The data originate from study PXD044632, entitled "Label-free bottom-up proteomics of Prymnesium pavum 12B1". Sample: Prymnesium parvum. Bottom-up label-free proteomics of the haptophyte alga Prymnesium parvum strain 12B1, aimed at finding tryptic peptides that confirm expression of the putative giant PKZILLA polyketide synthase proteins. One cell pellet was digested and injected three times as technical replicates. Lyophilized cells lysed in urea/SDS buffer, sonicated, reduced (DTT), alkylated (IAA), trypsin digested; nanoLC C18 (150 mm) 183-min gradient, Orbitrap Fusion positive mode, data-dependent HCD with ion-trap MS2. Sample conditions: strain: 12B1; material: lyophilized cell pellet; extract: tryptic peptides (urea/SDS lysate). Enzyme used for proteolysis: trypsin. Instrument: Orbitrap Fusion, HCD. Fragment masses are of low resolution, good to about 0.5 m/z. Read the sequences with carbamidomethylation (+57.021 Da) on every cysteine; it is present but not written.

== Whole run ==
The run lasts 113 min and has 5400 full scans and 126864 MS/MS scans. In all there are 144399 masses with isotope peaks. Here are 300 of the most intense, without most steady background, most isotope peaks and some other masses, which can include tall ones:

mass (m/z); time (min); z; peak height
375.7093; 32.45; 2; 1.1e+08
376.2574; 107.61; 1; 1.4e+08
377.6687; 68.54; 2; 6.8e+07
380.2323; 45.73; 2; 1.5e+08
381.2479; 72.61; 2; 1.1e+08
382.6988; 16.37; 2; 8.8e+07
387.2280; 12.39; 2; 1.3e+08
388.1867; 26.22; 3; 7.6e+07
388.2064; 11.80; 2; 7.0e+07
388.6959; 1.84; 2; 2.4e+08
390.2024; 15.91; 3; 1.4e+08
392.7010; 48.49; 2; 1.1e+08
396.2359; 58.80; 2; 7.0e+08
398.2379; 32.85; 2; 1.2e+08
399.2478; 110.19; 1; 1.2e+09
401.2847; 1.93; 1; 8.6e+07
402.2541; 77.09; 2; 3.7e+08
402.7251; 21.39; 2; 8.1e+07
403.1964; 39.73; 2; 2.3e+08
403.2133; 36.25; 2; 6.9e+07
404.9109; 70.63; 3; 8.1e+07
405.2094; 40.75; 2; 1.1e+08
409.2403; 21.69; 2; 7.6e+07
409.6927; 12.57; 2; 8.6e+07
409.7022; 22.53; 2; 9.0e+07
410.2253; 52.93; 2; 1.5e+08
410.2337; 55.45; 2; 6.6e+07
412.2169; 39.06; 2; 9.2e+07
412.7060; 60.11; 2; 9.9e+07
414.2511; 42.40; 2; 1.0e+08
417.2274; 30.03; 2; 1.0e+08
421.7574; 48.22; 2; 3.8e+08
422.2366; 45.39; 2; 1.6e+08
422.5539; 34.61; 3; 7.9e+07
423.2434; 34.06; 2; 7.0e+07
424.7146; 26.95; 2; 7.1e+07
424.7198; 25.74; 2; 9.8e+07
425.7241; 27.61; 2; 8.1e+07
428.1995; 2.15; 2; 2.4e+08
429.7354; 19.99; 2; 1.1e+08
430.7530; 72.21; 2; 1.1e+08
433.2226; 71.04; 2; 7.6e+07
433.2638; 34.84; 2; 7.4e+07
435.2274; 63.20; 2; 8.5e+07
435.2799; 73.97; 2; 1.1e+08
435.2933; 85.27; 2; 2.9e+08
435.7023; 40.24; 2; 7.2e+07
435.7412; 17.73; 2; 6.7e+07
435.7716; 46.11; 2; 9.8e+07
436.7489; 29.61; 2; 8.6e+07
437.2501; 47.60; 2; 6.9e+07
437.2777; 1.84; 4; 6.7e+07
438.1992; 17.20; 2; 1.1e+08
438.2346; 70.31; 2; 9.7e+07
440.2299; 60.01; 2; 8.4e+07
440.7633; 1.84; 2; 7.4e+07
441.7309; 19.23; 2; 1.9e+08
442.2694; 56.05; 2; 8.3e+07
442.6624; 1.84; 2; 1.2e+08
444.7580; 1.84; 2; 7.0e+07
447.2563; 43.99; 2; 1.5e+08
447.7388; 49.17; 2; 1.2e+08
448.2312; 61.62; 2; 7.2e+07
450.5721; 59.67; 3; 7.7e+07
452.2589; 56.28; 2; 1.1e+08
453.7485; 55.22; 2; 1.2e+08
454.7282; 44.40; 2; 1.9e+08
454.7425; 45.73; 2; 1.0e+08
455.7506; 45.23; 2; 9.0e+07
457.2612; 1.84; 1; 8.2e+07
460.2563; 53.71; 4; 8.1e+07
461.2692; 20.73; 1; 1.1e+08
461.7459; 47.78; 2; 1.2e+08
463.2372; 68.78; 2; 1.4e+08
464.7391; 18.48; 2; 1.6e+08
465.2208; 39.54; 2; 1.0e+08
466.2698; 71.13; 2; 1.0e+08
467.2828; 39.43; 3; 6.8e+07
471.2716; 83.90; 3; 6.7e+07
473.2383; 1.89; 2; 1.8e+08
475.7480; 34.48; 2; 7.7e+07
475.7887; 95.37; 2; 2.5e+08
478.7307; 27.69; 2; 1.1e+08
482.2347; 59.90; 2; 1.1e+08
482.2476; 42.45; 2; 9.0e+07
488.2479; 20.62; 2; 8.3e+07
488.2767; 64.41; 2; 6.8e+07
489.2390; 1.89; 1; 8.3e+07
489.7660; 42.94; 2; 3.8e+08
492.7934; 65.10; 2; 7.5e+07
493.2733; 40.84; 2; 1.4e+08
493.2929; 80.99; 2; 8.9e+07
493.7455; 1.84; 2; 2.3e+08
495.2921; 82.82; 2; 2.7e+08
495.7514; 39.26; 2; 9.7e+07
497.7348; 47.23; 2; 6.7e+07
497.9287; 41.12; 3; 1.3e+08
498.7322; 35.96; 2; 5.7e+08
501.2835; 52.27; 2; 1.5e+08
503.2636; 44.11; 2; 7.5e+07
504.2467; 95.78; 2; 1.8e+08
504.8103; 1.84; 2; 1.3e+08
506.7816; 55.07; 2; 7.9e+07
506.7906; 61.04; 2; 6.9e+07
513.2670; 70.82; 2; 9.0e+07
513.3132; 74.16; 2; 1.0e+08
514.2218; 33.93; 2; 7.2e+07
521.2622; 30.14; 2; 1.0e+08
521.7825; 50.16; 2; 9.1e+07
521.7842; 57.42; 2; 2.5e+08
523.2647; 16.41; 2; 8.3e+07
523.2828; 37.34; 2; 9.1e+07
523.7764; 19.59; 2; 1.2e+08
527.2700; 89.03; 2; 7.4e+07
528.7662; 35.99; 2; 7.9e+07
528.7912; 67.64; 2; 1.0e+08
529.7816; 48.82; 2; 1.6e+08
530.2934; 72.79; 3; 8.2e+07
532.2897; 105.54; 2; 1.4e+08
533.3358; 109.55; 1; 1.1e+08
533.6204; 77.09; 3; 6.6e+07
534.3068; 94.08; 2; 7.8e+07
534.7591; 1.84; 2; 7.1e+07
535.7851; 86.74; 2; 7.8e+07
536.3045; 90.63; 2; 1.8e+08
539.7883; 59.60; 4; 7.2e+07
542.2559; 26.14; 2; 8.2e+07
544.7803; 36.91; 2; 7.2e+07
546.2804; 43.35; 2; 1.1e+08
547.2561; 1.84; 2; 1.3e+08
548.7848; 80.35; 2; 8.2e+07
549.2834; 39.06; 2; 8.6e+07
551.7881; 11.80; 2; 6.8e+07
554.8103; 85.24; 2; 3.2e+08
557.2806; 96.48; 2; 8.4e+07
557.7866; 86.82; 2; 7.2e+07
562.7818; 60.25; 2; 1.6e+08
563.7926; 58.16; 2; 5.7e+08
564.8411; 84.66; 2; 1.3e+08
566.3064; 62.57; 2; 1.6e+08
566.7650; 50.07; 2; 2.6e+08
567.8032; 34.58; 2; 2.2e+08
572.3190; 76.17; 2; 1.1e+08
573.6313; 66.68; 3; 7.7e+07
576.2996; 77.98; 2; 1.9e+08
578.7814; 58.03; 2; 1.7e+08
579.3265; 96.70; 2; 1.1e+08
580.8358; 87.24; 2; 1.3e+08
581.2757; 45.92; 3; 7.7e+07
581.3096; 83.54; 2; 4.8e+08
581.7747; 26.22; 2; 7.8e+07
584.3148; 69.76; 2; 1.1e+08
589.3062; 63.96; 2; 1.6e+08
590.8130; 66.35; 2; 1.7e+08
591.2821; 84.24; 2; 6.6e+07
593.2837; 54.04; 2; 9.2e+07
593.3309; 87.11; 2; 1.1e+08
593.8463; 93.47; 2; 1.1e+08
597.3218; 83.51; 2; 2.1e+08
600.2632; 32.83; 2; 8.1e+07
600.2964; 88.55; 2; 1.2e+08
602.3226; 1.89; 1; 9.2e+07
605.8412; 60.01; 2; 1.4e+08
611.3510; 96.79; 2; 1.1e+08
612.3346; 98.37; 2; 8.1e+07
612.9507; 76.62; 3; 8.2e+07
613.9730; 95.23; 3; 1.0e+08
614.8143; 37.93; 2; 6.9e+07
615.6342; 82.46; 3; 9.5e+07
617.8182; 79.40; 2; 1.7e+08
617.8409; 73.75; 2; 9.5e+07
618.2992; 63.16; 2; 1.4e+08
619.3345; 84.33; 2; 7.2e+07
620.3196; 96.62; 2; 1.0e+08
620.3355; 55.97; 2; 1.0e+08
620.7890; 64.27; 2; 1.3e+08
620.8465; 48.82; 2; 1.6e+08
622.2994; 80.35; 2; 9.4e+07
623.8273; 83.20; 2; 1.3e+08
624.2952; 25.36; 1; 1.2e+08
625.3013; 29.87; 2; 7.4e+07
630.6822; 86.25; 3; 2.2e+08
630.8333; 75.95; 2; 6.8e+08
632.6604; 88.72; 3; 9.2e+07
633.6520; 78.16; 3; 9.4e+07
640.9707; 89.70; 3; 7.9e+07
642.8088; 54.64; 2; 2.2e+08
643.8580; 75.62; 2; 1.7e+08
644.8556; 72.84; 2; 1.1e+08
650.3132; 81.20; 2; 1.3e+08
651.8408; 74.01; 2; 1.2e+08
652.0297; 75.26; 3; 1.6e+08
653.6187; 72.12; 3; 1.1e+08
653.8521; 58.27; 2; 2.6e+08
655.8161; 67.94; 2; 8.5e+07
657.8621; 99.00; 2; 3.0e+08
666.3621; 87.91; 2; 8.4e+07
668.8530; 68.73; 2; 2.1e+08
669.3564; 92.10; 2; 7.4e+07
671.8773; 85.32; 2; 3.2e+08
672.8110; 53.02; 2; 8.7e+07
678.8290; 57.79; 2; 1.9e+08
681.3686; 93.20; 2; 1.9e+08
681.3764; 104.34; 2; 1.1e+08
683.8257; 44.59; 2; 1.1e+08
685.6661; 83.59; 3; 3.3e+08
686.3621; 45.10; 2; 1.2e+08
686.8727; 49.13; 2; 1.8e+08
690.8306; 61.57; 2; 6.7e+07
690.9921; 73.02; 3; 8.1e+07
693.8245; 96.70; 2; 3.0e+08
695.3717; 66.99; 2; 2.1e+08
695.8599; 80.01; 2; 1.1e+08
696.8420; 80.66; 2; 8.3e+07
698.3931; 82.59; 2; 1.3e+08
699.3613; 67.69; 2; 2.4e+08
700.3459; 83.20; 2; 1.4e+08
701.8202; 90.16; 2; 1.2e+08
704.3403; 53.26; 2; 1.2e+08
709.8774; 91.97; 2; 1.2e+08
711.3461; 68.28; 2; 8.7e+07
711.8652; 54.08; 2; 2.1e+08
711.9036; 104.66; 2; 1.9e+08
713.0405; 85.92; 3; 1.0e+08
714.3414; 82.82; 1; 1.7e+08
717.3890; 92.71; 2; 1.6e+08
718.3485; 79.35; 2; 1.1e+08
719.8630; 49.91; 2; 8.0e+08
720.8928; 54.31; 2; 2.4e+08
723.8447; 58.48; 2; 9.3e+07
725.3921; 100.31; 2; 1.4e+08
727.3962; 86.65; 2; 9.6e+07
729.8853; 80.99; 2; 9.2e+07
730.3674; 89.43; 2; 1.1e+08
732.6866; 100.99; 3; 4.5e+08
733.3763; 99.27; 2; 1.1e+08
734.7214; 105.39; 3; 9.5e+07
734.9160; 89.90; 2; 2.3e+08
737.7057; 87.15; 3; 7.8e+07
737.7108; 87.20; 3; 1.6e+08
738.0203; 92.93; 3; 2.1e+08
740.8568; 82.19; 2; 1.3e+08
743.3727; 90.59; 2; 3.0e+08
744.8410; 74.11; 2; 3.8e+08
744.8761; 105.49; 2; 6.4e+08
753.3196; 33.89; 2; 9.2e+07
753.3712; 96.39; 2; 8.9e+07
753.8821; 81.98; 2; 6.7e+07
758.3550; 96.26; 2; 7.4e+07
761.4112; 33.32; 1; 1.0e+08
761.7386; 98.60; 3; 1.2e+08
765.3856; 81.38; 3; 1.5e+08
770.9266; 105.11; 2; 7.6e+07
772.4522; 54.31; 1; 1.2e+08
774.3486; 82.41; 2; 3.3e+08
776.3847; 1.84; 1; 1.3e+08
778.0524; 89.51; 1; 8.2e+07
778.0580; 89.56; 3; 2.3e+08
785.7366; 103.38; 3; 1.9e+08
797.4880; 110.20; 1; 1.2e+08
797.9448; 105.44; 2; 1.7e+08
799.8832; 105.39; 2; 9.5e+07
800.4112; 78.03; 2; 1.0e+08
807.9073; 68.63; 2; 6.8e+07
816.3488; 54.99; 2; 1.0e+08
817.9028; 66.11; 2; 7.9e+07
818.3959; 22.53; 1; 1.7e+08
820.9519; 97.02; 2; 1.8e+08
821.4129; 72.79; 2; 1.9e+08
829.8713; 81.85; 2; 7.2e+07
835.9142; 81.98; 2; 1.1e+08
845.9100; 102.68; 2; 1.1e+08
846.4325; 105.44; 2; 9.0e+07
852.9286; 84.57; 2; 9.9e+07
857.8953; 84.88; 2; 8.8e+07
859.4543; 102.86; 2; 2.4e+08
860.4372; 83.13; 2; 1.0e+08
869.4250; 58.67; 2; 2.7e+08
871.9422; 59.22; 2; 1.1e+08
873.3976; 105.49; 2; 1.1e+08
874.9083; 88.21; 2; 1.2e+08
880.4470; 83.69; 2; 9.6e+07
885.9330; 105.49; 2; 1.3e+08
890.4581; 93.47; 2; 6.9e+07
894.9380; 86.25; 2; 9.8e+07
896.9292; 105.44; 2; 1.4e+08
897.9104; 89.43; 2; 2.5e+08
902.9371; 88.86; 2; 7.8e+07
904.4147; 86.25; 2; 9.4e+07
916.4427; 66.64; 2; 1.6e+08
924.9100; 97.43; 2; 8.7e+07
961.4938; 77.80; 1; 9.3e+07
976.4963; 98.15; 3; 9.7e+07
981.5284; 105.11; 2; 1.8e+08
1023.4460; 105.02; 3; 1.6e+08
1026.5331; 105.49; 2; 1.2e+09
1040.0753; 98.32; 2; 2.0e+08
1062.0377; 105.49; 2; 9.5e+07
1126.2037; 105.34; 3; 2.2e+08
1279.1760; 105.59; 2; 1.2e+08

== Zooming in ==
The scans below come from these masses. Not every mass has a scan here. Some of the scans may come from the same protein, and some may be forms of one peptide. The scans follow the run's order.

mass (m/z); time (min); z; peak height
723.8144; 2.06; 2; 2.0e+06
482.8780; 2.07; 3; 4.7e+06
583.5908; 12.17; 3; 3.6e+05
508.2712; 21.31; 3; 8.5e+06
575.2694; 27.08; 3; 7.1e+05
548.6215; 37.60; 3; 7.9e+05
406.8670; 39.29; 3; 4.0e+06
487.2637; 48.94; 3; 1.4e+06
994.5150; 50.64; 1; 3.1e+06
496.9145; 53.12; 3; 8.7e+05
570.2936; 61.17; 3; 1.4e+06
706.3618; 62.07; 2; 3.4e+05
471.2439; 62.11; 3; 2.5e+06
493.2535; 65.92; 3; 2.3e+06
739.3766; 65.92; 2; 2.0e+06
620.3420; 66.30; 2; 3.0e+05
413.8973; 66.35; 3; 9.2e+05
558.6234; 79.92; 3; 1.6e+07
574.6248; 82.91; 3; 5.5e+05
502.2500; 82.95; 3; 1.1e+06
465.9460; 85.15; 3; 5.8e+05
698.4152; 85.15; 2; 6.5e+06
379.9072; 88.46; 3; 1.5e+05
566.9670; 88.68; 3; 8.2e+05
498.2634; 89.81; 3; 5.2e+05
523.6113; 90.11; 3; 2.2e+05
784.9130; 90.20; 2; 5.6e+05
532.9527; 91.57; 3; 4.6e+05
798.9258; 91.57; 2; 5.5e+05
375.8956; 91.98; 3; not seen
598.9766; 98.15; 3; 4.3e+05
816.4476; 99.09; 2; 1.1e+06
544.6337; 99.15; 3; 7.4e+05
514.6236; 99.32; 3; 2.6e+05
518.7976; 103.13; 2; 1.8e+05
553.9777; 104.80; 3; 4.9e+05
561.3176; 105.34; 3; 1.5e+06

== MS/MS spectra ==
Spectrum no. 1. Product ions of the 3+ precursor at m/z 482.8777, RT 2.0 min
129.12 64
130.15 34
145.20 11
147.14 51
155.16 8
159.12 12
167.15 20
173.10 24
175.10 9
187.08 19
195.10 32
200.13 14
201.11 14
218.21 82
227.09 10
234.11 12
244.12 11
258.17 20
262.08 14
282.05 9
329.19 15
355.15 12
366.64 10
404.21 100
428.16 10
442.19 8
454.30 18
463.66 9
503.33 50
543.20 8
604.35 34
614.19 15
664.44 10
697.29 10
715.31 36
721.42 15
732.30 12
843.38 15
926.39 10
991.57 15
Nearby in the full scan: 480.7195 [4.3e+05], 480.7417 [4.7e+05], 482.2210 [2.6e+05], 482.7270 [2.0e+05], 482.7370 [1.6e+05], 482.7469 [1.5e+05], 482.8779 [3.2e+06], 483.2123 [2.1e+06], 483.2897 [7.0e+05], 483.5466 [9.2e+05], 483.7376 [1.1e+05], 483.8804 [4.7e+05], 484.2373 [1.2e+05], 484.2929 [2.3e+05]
Annotated peaks: y1 +K 147.14, y2 +A 218.21, y4 +GE 404.21, y5 +V 503.33, y6 +T 604.35, y7 +Q 732.30, y7++ 366.64, y10 +SGD 991.57, b2 +TC 262.08, b5 +GHS 543.20, b7 +GD 715.31, b8 +Q 843.38, y1-H2O 129.12, y2-H2O 200.13, y3-H2O 329.19, y13-H2O++ 664.44, b2-H2O 244.12, b7-H2O 697.29, b9-H2O 926.39, b9-H2O++ 463.66, a2 234.11, a4 428.16
Peptide candidates:
1. TCGHSGDQTVGEAK	99%

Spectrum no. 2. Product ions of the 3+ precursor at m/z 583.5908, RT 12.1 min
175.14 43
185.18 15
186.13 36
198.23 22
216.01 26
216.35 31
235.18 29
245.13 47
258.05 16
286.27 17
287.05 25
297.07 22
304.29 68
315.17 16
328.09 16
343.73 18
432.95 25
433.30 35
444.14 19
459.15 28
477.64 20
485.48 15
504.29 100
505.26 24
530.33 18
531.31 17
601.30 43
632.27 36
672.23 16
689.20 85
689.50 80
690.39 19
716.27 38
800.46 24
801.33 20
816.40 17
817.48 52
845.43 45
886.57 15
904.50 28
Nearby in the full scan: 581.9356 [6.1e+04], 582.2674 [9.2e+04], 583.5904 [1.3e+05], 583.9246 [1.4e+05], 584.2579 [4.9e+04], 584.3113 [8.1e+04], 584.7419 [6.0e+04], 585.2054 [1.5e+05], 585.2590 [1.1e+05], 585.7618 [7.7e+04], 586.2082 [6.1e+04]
Annotated peaks: y1 +R 175.14, y2 +E 304.29, y3 +E 433.30, y4 +A 504.29, y5 +Q 632.27, y6 +G 689.20, y7 +Q 817.48, y8 +S 904.50, b2 +SK 216.35, b5 +GGE 459.15, b6 +A 530.33, b7 +A 601.30, b8 +D 716.27, b9 +E 845.43, y2-H2O 286.27, y6-NH3 672.23, y7-NH3 800.46, b2-H2O 198.23, a3 245.13, y4 isotope 505.26
Peptide candidates:
1. SKGGEAADESQGQAEER	99%

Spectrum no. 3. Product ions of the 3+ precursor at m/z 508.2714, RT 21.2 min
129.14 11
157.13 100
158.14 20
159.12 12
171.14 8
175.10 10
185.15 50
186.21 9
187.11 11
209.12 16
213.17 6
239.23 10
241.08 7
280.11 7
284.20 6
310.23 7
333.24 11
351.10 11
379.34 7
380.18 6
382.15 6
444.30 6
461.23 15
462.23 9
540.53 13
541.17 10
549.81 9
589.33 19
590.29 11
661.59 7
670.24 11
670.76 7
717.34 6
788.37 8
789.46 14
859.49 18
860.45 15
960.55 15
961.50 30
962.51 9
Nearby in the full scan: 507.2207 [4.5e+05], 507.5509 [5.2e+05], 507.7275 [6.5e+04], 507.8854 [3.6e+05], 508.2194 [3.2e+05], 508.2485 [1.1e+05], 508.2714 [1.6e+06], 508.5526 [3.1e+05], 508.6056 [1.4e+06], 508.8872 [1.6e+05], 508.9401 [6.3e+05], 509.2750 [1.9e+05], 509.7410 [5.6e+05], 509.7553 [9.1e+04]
Annotated peaks: y1 +R 175.10, y3 +SA 333.24, y4 +Q 461.23, y5 +Q 589.33, y6 +Q 717.34, y7 +A 788.37, y8 +A 859.49, y9 +T 960.55, y13++ 670.24, b2 +AL 185.15, b3 +V 284.20, y4-NH3 444.30, y10-H2O++ 540.53, a2 or y1-H2O 157.13
Peptide candidates:
1. ALVAAHTAAQQQSAR	99%

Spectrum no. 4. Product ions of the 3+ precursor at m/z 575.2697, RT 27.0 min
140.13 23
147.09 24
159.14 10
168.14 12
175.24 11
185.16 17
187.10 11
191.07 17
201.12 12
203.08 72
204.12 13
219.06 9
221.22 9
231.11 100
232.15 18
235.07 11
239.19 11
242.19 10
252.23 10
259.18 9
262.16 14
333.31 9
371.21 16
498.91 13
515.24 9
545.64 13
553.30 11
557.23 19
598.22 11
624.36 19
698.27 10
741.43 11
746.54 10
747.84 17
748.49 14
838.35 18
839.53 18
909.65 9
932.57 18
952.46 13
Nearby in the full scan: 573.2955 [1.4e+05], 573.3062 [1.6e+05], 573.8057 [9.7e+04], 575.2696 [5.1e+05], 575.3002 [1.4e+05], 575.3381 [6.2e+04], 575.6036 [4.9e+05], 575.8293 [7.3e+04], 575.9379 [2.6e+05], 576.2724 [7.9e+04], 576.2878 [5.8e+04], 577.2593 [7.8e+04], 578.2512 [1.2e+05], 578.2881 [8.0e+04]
Annotated peaks: y1 +K 147.09, y2 +D 262.16, y3 +A 333.31, y7 741.43, y7++ 371.21, y8 +P 838.35, y9 +N 952.46, y14++ 747.84, y14+++ 498.91, b2 +TE 231.11, y5-H2O 515.24, a2 203.08
Peptide candidates:
1. TEVGFTHNPHAEAADK	99%

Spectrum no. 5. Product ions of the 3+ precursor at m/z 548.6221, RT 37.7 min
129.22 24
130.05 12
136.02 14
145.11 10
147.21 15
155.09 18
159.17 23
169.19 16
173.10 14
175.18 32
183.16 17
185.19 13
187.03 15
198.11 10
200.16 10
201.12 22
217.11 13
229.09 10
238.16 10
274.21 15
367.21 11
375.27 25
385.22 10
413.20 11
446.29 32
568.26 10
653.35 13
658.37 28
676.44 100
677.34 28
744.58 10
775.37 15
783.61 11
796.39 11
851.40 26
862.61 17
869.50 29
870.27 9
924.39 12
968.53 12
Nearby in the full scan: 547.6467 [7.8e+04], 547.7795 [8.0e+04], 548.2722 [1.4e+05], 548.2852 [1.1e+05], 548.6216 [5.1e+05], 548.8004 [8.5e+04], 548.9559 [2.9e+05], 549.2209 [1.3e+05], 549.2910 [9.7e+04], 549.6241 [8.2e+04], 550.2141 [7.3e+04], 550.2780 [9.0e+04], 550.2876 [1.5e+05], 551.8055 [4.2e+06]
Annotated peaks: y1 +R 175.18, y2 +V 274.21, y3 +T 375.27, y4 +A 446.29, y6 +ET 676.44, y7 +V 775.37, y8 +S 862.61, b2 +GP 155.09, b7 653.35, b9 +ES 869.50, b10 +V 968.53, y6-H2O 658.37, y6 isotope 677.34
Peptide candidates:
1. GPSKPVSESVETATVR	99%

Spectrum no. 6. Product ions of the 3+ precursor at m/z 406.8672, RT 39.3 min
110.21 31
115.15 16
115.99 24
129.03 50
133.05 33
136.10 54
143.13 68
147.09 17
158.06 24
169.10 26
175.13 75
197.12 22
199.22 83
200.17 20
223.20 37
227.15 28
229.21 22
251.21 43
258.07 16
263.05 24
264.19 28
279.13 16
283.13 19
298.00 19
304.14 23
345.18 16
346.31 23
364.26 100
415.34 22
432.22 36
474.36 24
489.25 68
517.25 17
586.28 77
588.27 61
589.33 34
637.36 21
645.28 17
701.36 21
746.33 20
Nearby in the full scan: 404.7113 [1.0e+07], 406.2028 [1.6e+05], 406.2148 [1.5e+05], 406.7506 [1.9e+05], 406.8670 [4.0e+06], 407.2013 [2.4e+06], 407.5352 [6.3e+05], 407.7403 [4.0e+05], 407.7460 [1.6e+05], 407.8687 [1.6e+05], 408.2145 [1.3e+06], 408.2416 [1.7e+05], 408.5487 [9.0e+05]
Annotated peaks: no assignments
Peptide candidates: not identified

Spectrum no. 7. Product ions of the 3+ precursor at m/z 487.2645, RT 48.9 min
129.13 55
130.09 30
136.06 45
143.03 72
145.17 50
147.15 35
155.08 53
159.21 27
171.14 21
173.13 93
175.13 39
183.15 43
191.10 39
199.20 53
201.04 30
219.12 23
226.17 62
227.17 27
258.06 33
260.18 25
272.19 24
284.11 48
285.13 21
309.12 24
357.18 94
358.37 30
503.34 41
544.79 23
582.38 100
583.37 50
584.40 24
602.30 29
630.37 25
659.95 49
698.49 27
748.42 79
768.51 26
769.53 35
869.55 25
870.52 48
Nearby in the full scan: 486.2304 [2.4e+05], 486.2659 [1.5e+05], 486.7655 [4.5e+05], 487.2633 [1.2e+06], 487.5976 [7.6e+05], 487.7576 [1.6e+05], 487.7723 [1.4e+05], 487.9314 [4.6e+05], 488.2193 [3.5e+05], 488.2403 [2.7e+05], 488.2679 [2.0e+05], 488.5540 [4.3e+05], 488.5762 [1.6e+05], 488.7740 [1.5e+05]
Annotated peaks: no assignments
Peptide candidates: unknown

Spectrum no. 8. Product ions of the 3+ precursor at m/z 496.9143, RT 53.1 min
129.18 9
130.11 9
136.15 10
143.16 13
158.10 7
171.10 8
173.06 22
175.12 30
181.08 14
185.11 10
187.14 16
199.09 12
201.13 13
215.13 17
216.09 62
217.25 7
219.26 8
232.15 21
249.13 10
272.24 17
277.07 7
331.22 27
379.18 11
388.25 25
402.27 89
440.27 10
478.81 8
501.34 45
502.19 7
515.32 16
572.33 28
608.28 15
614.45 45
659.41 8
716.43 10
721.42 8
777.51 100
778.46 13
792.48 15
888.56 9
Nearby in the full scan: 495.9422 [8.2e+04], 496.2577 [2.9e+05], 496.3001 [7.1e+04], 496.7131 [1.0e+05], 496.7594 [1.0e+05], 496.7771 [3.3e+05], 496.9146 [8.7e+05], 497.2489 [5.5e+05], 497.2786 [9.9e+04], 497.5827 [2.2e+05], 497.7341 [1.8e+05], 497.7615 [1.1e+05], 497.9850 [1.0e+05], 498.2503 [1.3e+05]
Annotated peaks: y1 +R 175.12, y2 +G 232.15, y3 +V 331.22, y4 +A 402.27, y5 +L 515.32, y6 +G 572.33, y7 +S 659.41, y8 +G 716.43, y1-NH3 158.10, y2-NH3 215.13, b9-H2O++ 478.81
Peptide candidates:
1. FCHTINGSGLAVGR	99%

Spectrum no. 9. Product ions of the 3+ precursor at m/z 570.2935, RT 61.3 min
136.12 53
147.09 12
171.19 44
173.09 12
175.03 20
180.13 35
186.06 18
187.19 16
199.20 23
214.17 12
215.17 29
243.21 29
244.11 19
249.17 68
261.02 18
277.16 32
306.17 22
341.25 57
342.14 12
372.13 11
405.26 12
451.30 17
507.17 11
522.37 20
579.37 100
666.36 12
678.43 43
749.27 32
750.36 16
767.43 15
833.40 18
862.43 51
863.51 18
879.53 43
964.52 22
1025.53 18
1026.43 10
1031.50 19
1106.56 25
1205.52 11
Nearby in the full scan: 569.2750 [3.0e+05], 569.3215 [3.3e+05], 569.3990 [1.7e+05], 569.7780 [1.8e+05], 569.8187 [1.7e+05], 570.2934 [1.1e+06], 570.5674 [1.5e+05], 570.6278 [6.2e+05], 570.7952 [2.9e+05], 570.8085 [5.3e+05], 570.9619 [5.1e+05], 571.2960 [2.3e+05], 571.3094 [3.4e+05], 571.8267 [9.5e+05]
Annotated peaks: y1 +R 175.03, y3 +YL 451.30, y4 +A 522.37, y5 +G 579.37, y6 +V 678.43, y10 964.52, y12 +AA 1106.56, y13 +V 1205.52, b2 +TP 199.20, b12 1031.50, y8-NH3 833.40, a2 171.19, immonium Y 136.12
Peptide candidates:
1. TPPAHVAAGGGDVGAYLR	99%

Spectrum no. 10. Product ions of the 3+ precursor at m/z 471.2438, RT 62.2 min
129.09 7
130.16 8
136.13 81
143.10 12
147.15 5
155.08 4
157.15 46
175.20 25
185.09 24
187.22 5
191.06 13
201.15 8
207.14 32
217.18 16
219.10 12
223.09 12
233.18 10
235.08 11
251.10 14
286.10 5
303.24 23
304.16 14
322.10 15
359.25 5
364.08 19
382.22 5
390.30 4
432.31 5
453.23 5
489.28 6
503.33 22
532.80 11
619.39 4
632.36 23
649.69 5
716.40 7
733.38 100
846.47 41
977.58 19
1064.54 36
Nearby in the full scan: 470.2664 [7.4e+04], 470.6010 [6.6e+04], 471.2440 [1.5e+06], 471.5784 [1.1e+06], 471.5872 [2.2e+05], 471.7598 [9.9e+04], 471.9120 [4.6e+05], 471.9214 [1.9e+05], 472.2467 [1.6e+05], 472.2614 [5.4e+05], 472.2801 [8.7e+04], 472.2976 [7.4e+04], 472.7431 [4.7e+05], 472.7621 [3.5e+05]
Annotated peaks: y1 +R 175.20, y2 +K 303.24, y3 +E 432.31, y4 +A 503.33, y5 +E 632.36, y6 +T 733.38, y7 +I 846.47, y8 +M 977.58, y8++ 489.28, y9 +S 1064.54, y9++ 532.80, b2 +IA 185.09, b11++ 619.39, y6-NH3 716.40, a2 or y1-H2O 157.15, immonium Y 136.13
Peptide candidates:
1. IAYSMITEAEKR	99%

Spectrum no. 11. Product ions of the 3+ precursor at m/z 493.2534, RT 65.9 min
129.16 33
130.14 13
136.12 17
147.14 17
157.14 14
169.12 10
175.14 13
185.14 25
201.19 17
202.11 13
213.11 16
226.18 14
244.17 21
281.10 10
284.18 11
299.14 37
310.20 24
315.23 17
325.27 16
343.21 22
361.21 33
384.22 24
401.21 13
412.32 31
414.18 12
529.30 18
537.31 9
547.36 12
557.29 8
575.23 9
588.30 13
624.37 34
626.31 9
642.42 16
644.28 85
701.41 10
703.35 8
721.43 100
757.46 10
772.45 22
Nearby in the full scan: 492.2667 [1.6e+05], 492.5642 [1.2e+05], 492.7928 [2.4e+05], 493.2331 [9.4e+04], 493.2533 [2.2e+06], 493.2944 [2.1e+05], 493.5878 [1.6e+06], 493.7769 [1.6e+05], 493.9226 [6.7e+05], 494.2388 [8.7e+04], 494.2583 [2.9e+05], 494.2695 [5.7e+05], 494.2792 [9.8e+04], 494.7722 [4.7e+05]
Annotated peaks: y1 +K 147.14, y2 +Y 310.20, y4 +NL 537.31, y5 +S 624.37, y6 +P 721.43, y6++ 361.21, b2 +DK 244.17, b3 +V 343.21, b4 +A 414.18, b5 +D 529.30, b6 +D 644.28, b7 +L 757.46, y1-H2O 129.16, y6-H2O 703.35, b2-H2O 226.18, b3-H2O 325.27, b6-H2O 626.31, a3 315.23, immonium Y 136.12
Peptide candidates:
1. DKVADDLPSNLYK	99%

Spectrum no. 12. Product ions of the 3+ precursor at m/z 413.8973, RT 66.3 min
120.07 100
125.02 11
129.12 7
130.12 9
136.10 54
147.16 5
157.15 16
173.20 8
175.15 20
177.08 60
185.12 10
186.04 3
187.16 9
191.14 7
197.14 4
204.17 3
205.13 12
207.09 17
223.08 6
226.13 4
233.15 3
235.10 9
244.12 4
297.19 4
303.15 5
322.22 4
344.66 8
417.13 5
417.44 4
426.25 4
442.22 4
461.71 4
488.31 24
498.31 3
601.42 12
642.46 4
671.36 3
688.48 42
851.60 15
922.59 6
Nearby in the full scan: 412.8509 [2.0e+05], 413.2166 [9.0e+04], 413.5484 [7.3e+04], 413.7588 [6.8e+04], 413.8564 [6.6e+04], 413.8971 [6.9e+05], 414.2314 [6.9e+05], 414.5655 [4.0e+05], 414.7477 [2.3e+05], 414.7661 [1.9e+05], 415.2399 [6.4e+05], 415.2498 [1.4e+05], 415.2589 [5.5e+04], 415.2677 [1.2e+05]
Annotated peaks: y1 +R 175.15, y2 +K 303.15, y4 +AN 488.31, y5 +L 601.42, y6 +S 688.48, y6++ 344.66, y7 +Y 851.60, y7++ 426.25, y8 +A 922.59, y8++ 461.71, b2 +GF 205.13, y1-H2O 157.15, b2-H2O 187.16, a2 177.08, immonium F 120.07, immonium Y 136.10
Peptide candidates:
1. GFLAYSLANKR	99%

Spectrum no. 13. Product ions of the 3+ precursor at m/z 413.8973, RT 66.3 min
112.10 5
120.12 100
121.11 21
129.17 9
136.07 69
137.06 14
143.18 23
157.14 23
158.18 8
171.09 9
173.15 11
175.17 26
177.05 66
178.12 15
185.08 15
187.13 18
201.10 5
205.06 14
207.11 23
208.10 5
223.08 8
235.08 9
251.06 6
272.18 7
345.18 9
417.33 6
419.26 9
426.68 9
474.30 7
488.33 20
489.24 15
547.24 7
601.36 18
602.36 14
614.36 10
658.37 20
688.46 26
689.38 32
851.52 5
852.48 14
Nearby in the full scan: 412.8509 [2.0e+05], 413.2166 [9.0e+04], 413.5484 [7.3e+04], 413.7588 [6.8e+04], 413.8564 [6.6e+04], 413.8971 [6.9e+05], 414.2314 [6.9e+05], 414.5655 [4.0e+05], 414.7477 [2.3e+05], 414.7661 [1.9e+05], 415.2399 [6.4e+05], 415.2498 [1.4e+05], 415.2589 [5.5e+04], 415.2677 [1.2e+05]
The same precursor as scan 12 and at about the same time. Recurring here: that scan's b2, y1, y4, y5, y6, y7 and y7++.
Annotated peaks: y1 +R 175.17, y3 +NK 417.33, y4 +A 488.33, y5 +L 601.36, y6 +S 688.46, y7 +Y 851.52, y7++ 426.68, b2 +GF 205.06, y1-H2O 157.14, b2-H2O 187.13, a2 177.05, immonium F 120.12, immonium Y 136.07
Peptide candidates:
1. GFLAYSLANKR	99%

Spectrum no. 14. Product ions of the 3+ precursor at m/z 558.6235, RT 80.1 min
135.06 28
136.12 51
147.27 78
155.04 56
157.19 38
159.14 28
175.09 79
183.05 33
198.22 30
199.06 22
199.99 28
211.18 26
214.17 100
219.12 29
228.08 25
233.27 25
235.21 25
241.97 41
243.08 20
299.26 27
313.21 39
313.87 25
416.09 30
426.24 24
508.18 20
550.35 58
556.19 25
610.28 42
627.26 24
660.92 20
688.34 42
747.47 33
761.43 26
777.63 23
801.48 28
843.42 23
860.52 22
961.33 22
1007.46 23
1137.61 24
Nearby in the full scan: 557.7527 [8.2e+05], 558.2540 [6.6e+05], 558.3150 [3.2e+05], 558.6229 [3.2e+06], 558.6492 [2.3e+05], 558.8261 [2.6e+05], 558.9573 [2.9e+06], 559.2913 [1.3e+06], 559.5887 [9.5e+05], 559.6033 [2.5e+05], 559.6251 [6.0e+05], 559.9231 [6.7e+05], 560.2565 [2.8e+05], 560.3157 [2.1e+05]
Annotated peaks: no assignments
Peptide candidates: unidentified

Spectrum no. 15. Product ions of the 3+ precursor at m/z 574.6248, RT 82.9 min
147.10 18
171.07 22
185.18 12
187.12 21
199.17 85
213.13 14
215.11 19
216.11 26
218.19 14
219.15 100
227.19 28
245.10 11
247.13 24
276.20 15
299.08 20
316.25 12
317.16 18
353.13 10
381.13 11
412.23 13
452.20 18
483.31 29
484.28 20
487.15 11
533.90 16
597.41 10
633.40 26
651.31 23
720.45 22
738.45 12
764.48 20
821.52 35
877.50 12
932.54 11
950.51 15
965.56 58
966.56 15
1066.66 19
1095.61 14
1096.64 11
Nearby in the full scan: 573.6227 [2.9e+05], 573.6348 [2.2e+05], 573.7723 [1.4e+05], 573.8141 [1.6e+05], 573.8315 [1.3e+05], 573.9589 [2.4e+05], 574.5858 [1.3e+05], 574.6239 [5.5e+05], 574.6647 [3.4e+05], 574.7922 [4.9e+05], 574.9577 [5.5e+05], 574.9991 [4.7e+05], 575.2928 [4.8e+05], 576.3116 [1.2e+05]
Annotated peaks: y1 +K 147.10, y2 +A 218.19, y4 +SF 452.20, y6 +AQ 651.31, y7 +L 764.48, y8 +I 877.50, y10 +SM 1095.61, y14++ 738.45, b2 +FV 247.13, y6-H2O 633.40, a2 219.15, y10 isotope 1096.64
Peptide candidates:
1. FVADGHSMILAQSFAK	99%

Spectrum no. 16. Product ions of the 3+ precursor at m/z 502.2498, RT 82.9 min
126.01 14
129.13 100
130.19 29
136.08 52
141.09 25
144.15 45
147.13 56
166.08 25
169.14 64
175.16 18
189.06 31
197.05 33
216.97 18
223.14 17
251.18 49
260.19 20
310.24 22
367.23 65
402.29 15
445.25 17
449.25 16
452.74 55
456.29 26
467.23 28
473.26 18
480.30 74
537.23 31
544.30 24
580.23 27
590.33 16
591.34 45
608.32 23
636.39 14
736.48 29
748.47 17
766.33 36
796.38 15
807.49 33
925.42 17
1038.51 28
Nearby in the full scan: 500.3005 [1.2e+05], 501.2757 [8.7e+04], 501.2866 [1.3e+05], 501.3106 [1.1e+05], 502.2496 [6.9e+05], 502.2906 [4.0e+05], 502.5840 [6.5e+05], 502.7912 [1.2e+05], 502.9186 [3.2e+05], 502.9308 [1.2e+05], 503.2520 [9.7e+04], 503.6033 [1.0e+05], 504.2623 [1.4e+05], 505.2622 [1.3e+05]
Annotated peaks: y1 +K 147.13, y2 +Y 310.24, y3 +G 367.23, y4 +L 480.30, y5 +Q 608.32, y7 +GM 796.38, y8 +E 925.42, y9 +I 1038.51, b2 +DT 216.97, b4 +IH 467.23, b5 +I 580.23, b7 +EG 766.33, y1-H2O 129.13, y5-H2O 590.33, y5-NH3 591.34, a2 189.06, b8++ or b4-H2O 449.25, immonium Y 136.08
Peptide candidates:
1. DTIHIEGMQLGYK	99%

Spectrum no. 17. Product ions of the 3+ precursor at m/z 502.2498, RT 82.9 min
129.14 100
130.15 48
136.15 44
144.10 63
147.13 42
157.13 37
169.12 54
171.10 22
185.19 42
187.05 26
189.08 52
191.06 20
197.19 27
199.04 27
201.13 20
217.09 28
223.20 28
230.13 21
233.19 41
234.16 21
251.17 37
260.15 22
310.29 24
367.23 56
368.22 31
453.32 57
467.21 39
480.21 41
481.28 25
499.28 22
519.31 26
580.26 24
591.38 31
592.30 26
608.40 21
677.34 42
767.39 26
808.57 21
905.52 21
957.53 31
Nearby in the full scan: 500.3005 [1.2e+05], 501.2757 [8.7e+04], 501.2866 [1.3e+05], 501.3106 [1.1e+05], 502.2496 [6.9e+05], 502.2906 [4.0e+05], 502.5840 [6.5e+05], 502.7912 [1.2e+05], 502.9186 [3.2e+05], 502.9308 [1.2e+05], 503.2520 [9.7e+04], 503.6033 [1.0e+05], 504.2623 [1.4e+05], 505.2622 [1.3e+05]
Same precursor as scan 16 and at about the same time. Shared peaks include scan 16's b2, b4, b5, y1, y2, y3, y4 and y5.
Annotated peaks: y1 +K 147.13, y2 +Y 310.29, y3 +G 367.23, y4 +L 480.21, y5 +Q 608.40, b2 +DT 217.09, b4 +IH 467.21, b5 +I 580.26, y1-H2O 129.14, b2-H2O 199.04, a2 189.08, immonium Y 136.15
Peptide candidates:
1. DTIHIEGMQLGYK	99%

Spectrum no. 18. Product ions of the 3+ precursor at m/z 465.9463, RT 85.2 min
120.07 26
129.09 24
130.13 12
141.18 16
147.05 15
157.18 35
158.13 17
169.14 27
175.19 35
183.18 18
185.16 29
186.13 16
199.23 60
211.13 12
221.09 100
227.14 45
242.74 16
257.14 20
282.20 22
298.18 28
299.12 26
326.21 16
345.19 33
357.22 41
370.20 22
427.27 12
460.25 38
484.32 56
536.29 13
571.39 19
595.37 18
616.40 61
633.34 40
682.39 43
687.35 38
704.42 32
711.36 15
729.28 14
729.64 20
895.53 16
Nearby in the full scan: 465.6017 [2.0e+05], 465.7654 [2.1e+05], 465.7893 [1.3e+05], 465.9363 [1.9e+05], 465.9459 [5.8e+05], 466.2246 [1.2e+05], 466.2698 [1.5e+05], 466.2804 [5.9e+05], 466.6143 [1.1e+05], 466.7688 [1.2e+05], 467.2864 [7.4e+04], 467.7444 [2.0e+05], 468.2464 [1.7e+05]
Annotated peaks: y1 +R 175.19, y4 +PIV 484.32, y4++ 242.74, y5 +S 571.39, b2 +LA 185.16, b4 +NA 370.20, y2-NH3 257.14, b3-NH3 282.20, b6-H2O 536.29, a2 or y1-H2O 157.18, y9-H2O or b10-NH3 895.53, prec-H2O+++ 460.25
Peptide candidates:
1. LANALALGTSPIVR	99%

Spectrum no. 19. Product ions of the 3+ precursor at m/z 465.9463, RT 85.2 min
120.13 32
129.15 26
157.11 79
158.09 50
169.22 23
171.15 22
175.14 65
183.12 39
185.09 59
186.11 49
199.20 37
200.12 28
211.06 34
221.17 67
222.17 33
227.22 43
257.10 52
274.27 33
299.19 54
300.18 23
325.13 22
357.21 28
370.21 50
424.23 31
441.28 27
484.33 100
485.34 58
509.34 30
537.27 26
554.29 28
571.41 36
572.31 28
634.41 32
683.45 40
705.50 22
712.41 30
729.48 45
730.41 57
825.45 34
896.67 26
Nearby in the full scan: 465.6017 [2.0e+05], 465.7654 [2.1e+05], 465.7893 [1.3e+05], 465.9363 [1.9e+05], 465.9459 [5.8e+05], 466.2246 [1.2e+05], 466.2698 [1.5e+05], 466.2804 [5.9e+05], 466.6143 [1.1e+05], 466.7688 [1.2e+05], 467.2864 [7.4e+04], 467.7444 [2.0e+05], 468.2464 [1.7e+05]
The same precursor as scan 18 and at about the same time. Recurring here: scan 18's b2, b4, y1, y4 and y5.
Annotated peaks: y1 +R 175.14, y2 +V 274.27, y4 +PI 484.33, y5 +S 571.41, y7 +GT 729.48, b2 +LA 185.09, b3 +N 299.19, b4 +A 370.21, b6 +LA 554.29, b9 +LGT 825.45, y7-NH3 712.41, b6-NH3 537.27, b7-H2O++ 325.13, a2 or y1-H2O 157.11
Peptide candidates:
1. LANALALGTSPIVR	99%

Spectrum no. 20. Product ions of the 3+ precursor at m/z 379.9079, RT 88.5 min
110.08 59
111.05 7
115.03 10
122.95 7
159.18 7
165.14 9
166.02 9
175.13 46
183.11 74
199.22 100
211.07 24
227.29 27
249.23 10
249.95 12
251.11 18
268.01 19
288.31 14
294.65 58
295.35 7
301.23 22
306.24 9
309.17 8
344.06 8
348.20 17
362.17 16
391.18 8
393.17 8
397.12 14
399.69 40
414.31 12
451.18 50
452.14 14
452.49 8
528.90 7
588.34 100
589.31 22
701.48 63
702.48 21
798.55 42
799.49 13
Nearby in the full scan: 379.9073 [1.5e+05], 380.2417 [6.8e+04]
Annotated peaks: y1 +R 175.13, y2 +L 288.31, y3 +Y 451.18, y4 +H 588.34, y4++ 294.65, y5 +L 701.48, y6 +P 798.55, y6++ 399.69, b2 +LL 227.29, a2 199.22, immonium H 110.08, y3 isotope 452.14, y4 isotope 589.31, y5 isotope 702.48, y6 isotope 799.49
Peptide candidates:
1. LLLPLHYLR	98%

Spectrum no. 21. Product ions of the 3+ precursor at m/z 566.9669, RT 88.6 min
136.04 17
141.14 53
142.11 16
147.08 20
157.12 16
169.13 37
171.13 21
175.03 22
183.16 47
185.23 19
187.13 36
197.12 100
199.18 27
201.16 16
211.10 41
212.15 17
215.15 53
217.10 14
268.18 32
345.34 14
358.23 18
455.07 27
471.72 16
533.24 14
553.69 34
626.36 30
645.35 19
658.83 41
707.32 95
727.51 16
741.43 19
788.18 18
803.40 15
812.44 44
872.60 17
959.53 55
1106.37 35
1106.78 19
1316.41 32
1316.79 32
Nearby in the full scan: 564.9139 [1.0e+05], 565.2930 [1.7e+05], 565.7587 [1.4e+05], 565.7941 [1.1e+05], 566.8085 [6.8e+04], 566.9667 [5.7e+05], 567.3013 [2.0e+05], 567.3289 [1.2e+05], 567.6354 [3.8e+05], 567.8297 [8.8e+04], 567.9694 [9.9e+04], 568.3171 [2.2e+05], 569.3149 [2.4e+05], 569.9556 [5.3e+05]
Annotated peaks: y1 +R 175.03, y3 +AV 345.34, y6 +GSH 626.36, y7 +D 741.43, y8 +A 812.44, y9 +F 959.53, y10 +F 1106.37, y10++ 553.69, y12 +PL 1316.79, y12++ 658.83, y13++ +P 707.32, b2 +LT 215.15, y1-H2O 157.12, b2-H2O 197.12, b3-H2O 268.18, a2 187.13
Peptide candidates:
1. LTAPPLFFADGSHAVR	99%

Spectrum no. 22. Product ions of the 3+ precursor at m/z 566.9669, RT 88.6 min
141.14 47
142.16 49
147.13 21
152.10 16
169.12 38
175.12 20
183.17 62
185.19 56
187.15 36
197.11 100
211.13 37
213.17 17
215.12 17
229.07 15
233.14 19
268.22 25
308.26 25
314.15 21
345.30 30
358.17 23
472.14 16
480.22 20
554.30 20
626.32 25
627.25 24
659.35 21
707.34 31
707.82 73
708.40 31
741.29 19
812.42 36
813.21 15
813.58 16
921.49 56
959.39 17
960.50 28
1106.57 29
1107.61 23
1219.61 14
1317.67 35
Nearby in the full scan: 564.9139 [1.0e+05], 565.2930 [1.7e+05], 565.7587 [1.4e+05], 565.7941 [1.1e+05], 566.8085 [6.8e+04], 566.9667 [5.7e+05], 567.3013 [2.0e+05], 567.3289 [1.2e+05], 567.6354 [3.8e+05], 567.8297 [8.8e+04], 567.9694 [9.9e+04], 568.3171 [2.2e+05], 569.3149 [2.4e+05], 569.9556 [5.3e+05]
The same precursor as scan 21 and at about the same time. The peaks in common include that scan's b2, y1, y3, y6, y7, y8, y9 and y10.
Annotated peaks: y1 +R 175.12, y3 +AV 345.30, y6 +GSH 626.32, y7 +D 741.29, y8 +A 812.42, y9 +F 959.39, y10 +F 1106.57, y11 +L 1219.61, y13++ +PP 707.82, y13+++ 472.14, b2 +LT 215.12, b2-H2O 197.11, b3-H2O 268.22, a2 187.15, b5 or y9++ 480.22, y10 isotope 1107.61
Peptide candidates:
1. LTAPPLFFADGSHAVR	99%

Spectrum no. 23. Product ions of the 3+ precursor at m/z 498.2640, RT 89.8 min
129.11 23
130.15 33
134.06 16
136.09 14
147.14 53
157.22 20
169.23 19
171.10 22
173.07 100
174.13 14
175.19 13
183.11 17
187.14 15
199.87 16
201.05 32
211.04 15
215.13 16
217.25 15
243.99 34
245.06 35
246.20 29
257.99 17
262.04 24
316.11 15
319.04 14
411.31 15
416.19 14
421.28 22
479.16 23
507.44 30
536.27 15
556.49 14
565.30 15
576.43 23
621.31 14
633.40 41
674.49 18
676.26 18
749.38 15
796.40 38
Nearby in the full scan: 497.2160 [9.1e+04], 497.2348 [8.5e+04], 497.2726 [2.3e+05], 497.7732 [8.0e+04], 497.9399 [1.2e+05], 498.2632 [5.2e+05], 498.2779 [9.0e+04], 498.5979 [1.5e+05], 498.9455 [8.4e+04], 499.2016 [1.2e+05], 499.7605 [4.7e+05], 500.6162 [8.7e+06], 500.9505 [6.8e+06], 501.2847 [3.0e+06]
Annotated peaks: no assignments
Peptide candidates: no peptide assigned

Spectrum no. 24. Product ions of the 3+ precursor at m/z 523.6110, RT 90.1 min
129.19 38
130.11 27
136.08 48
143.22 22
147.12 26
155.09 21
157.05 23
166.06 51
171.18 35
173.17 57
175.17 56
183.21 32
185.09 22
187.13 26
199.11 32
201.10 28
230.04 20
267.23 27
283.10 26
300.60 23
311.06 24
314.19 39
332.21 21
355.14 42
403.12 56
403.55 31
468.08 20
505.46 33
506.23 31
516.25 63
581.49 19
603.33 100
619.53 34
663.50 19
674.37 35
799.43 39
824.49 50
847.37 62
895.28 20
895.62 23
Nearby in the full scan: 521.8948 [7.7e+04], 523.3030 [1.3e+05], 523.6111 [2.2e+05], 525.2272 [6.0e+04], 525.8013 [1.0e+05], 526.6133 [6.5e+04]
Annotated peaks: y1 +R 175.17, y3 +VE 403.12, y4 +L 516.25, y5 +S 603.33, y6 +A 674.37, b4 468.08, b5 +L 581.49, b7++ +GA 355.14, b8 +D 824.49, b9 +A 895.62, y1-H2O 157.05, a2 183.21
Peptide candidates:
1. LPEQLGADAASLVER	99%

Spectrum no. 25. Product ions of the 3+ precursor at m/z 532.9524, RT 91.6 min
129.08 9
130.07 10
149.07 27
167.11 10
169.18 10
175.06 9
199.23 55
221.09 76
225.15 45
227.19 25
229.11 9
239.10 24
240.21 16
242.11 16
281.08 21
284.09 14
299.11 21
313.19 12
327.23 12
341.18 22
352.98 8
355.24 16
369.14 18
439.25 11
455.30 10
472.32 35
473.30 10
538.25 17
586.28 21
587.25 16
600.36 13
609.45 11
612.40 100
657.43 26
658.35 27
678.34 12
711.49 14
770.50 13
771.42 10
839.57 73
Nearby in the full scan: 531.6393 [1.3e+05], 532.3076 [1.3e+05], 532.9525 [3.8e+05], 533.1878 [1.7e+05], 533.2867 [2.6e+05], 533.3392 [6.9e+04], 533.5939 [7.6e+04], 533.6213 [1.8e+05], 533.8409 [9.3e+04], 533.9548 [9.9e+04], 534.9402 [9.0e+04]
Annotated peaks: y1 +R 175.06, y4 +PSL 472.32, y5 +N 586.28, y6 +A 657.43, y7 +L 770.50, b2 +AP 169.18, b6 439.25, b7 +V 538.25, b8 +A 609.45, y4-NH3 455.30, b9-H2O 678.34, y4 isotope 473.30
Peptide candidates:
1. APAAGAVASMLANPSLR	99%

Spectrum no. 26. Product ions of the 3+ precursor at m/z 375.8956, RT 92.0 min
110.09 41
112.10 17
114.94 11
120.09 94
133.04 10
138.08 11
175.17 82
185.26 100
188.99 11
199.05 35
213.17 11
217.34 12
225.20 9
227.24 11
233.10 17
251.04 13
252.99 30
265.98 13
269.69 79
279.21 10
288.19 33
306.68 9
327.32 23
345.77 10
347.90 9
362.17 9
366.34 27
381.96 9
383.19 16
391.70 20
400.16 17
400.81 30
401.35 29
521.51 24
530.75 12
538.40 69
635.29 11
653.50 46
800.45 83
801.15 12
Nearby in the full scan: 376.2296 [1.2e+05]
Annotated peaks: y1 +R 175.17, y2 +L 288.19, y3 +L 401.35, y4 +H 538.40, y4++ 269.69, y5 +D 653.50, y5++ 327.32, y6 +F 800.45, y6++ 400.81, b2 +VL 213.17, a2 185.26, immonium H 110.09, immonium F 120.09
Peptide candidates:
1. VLIFDHLLR	99%

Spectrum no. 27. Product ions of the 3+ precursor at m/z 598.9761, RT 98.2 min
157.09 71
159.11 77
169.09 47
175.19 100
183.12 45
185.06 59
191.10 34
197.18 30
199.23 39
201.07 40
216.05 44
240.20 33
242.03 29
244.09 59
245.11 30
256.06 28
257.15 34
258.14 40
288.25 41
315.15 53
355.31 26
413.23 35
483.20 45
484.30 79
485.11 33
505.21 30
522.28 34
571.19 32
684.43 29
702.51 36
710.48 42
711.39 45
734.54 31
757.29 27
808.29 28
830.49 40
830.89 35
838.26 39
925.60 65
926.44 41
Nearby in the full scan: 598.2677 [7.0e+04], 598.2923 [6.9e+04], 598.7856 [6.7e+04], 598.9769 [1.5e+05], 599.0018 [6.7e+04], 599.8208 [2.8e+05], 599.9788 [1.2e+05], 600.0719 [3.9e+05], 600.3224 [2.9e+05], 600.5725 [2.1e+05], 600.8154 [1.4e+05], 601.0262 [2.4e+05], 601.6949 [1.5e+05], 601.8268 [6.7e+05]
Annotated peaks: y1 +R 175.19, y3 +TH 413.23, y4 +A 484.30, y6 +LL 710.48, y8 +SQ 925.60, b2 +QQ 257.15, b5 +NEA 571.19, b6 +W 757.29, immonium W 159.11, y4 isotope 485.11, y8 isotope 926.44
Peptide candidates:
1. QQNEAWLSQLLATHR	99%

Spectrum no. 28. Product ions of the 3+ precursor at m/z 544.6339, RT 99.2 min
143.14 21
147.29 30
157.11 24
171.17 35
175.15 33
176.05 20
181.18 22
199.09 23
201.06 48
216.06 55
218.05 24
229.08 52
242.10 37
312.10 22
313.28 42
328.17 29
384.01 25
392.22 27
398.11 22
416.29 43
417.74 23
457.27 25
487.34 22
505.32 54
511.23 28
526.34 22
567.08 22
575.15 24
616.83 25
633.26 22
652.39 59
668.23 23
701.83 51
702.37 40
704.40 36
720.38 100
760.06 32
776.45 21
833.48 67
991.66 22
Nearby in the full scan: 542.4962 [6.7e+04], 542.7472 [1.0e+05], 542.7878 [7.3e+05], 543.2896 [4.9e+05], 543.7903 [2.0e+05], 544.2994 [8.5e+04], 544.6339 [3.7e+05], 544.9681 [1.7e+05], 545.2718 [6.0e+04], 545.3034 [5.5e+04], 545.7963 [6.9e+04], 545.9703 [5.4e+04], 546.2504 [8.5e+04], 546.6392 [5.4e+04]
Annotated peaks: y2 +AK 218.05, y4 +SS 392.22, y5 +L 505.32, y6 +Q 633.26, y7 +S 720.38, y8 +L 833.48, y8++ 417.74, y10 +SA 991.66, y13++ +QAL 652.39, b2 +SQ 216.06, b4 +LQ 457.27, y7-H2O 702.37, b2-NH3 199.09, b5-NH3 511.23, y5-H2O or y10-H2O++ 487.34
Peptide candidates:
1. SQLQALSALSQLSSAK	99%

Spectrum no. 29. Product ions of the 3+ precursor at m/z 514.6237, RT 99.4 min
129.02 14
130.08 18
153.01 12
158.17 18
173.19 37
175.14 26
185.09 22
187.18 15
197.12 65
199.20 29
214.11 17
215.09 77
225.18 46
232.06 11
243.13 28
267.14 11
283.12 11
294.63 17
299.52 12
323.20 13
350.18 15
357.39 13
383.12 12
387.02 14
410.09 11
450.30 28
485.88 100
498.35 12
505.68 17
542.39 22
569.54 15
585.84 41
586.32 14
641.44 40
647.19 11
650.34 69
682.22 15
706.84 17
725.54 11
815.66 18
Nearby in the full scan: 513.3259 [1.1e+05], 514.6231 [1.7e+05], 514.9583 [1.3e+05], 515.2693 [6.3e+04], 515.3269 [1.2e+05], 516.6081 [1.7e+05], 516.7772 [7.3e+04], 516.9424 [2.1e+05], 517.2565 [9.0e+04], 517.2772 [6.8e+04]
Annotated peaks: y1 +R 175.14, y5 586.32, y8++ +AEL 450.30, y9++ +A 485.88, y10++ +L 542.39, y11++ +S 585.84, y12++ +E 650.34, y13++ +L 706.84, b2 +EL 243.13, y1-NH3 158.17, y4-NH3 498.35, b2-H2O 225.18, a2 215.09
Peptide candidates:
1. ELESLAAELAALRR	99%

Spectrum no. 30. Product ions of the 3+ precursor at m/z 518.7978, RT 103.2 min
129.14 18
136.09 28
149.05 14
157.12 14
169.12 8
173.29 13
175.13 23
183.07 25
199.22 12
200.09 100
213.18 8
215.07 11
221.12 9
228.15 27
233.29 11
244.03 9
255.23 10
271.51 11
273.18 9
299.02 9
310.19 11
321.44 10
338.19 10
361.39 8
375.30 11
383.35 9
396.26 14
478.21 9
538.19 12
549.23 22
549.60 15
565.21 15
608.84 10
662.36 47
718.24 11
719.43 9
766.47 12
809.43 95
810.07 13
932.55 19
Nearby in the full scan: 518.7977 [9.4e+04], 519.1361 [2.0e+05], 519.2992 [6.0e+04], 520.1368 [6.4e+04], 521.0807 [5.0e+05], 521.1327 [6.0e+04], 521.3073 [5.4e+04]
Annotated peaks: no assignments
Peptide candidates: not identified

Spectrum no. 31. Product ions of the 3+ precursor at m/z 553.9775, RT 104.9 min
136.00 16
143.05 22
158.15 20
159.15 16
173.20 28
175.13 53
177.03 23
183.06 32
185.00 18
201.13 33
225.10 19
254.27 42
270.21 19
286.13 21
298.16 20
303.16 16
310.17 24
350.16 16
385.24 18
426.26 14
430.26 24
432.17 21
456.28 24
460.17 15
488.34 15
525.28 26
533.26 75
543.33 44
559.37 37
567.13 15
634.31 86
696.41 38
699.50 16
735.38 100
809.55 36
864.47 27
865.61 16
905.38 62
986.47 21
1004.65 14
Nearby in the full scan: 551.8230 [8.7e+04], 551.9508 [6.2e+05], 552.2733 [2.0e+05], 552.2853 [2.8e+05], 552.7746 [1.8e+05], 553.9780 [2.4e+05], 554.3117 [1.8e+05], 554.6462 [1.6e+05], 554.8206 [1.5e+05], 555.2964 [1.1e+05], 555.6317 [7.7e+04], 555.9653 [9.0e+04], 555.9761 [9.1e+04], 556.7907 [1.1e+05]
Annotated peaks: y1 +R 175.13, y3 +AG 303.16, y4 +E 432.17, y5 +T 533.26, y6 +T 634.31, y7 +T 735.38, y9 +GL 905.38, y10 +V 1004.65, y11++ +L 559.37, b2 +IS 201.13, b6 543.33, y1-NH3 158.15, y3-NH3 286.13, b2-H2O 183.06, b6-H2O 525.28, a2 173.20
Peptide candidates:
1. ISAVTALVGLTTTEAGR	99%

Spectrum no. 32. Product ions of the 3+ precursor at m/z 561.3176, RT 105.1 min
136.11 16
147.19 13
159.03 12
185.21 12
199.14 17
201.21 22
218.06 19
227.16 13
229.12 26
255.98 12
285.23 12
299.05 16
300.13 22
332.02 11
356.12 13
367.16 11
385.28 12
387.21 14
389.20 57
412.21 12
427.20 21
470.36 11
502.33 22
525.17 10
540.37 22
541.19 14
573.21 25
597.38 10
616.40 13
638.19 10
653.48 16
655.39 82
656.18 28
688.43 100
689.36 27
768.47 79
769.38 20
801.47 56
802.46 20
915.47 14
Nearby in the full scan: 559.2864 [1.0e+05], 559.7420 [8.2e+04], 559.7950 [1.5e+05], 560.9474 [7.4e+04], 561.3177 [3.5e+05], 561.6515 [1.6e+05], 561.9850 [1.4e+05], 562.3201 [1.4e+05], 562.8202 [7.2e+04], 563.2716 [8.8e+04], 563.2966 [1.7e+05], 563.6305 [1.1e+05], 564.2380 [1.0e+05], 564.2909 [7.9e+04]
Annotated peaks: y1 +K 147.19, y2 +A 218.06, y4 +GN 389.20, y5 +L 502.33, y7 +DA 688.43, y8 +L 801.47, b2 +DI 229.12, b6 655.39, a2 or y2-NH3 201.21, b7 or b15++ 768.47, y7 isotope 689.36, y8 isotope 802.46
Peptide candidates:
1. DIKPSNILLDALGNAK	99%

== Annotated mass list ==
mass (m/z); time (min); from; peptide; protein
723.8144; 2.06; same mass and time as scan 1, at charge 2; TCGHSGDQTVGEAK; Uncharacterized protein (A0AB34ICS9)
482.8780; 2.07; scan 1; TCGHSGDQTVGEAK; Uncharacterized protein (A0AB34ICS9)
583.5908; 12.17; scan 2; SKGGEAADESQGQAEER; Bile salt export pump (A0AB34JDX3)
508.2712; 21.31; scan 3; ALVAAHTAAQQQSAR; Guanine nucleotide-binding protein subunit beta-like protein (A0AB34ID48)
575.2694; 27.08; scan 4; TEVGFTHNPHAEAADK; cGMP-dependent protein kinase (A0AB34IWC7)
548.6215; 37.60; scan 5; GPSKPVSESVETATVR; Spermatogenesis-associated protein 4 (A0AB34II94)
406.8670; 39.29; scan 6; unknown; -
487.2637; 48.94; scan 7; unknown; -
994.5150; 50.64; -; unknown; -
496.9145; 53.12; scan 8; FCHTINGSGLAVGR; Serine--tRNA ligase (A0AB34IL21)
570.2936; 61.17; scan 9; TPPAHVAAGGGDVGAYLR; NADH dehydrogenase (A0AB34ICW0)
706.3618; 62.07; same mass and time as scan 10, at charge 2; IAYSMITEAEKR; Cysteine synthase (A0AB34IZ40)
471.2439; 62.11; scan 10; IAYSMITEAEKR; Cysteine synthase (A0AB34IZ40)
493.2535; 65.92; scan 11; DKVADDLPSNLYK; Photosynthesis system II assembly factor Ycf48/Hcf136-like domain-containing protein (A0AB34K0B2)
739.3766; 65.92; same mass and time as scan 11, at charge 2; DKVADDLPSNLYK; Photosynthesis system II assembly factor Ycf48/Hcf136-like domain-containing protein (A0AB34K0B2)
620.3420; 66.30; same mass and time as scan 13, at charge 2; GFLAYSLANKR; Uncharacterized protein (A0AB34ICS9)
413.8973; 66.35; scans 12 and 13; GFLAYSLANKR; Uncharacterized protein (A0AB34ICS9)
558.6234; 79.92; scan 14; unknown; -
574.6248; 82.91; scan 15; FVADGHSMILAQSFAK; Aspartate aminotransferase (A0AB34K0Z0)
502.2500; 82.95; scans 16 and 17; DTIHIEGMQLGYK; EF-hand domain-containing protein (A0AB34J9Q4)
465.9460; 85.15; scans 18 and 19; LANALALGTSPIVR; Zeta-carotene desaturase, chloroplastic/chromoplastic (A0AB34IC97)
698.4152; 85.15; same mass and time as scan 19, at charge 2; LANALALGTSPIVR; Zeta-carotene desaturase, chloroplastic/chromoplastic (A0AB34IC97)
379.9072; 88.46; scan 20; LLLPLHYLR; PLOD1-3-like GT domain-containing protein (A0AB34JQV4)
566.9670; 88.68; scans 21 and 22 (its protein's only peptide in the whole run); LTAPPLFFADGSHAVR; SERRATE/Ars2 C-terminal domain-containing protein (A0AB34IB79) (rests on one peptide)
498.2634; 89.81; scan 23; unknown; -
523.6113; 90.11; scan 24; LPEQLGADAASLVER; Uncharacterized protein (A0AB34J2V3)
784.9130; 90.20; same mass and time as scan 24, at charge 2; LPEQLGADAASLVER; Uncharacterized protein (A0AB34J2V3)
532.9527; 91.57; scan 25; APAAGAVASMLANPSLR; HECT-type E3 ubiquitin transferase (A0AB34IW00)
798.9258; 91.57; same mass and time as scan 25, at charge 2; APAAGAVASMLANPSLR; HECT-type E3 ubiquitin transferase (A0AB34IW00)
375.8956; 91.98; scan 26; VLIFDHLLR; Uncharacterized protein (A0AB34J2V3)
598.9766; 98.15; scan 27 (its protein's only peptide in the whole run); QQNEAWLSQLLATHR; Trimethylguanosine synthase (A0AB34IH79) (rests on one peptide)
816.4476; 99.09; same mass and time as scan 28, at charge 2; SQLQALSALSQLSSAK; HECT-type E3 ubiquitin transferase (A0AB34IW00)
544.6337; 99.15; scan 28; SQLQALSALSQLSSAK; HECT-type E3 ubiquitin transferase (A0AB34IW00)
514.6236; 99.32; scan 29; ELESLAAELAALRR; EF-hand domain-containing protein (A0AB34IK96)
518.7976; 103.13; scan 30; unknown; -
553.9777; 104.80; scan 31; ISAVTALVGLTTTEAGR; HECT-type E3 ubiquitin transferase (A0AB34IW00)
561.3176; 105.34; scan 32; DIKPSNILLDALGNAK; Protein kinase domain-containing protein (A0AB34IAC3)

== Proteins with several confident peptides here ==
- Scans 1, 12 and 13: 2 peptides of Uncharacterized protein (AB1Y20_016539, A0AB34ICS9). These scans cover residues 379-389 and 395-408 of its 2930 residues.
- Scans 24 and 26: 2 peptides of Uncharacterized protein (AB1Y20_004974, A0AB34J2V3). These scans cover residues 189-197 and 363-377 of its 439 residues.
- Scans 25, 28 and 31: 3 peptides of HECT-type E3 ubiquitin transferase (AB1Y20_007617, A0AB34IW00). These scans cover residues 337-353, 593-608 and 678-694 of its 1713 residues.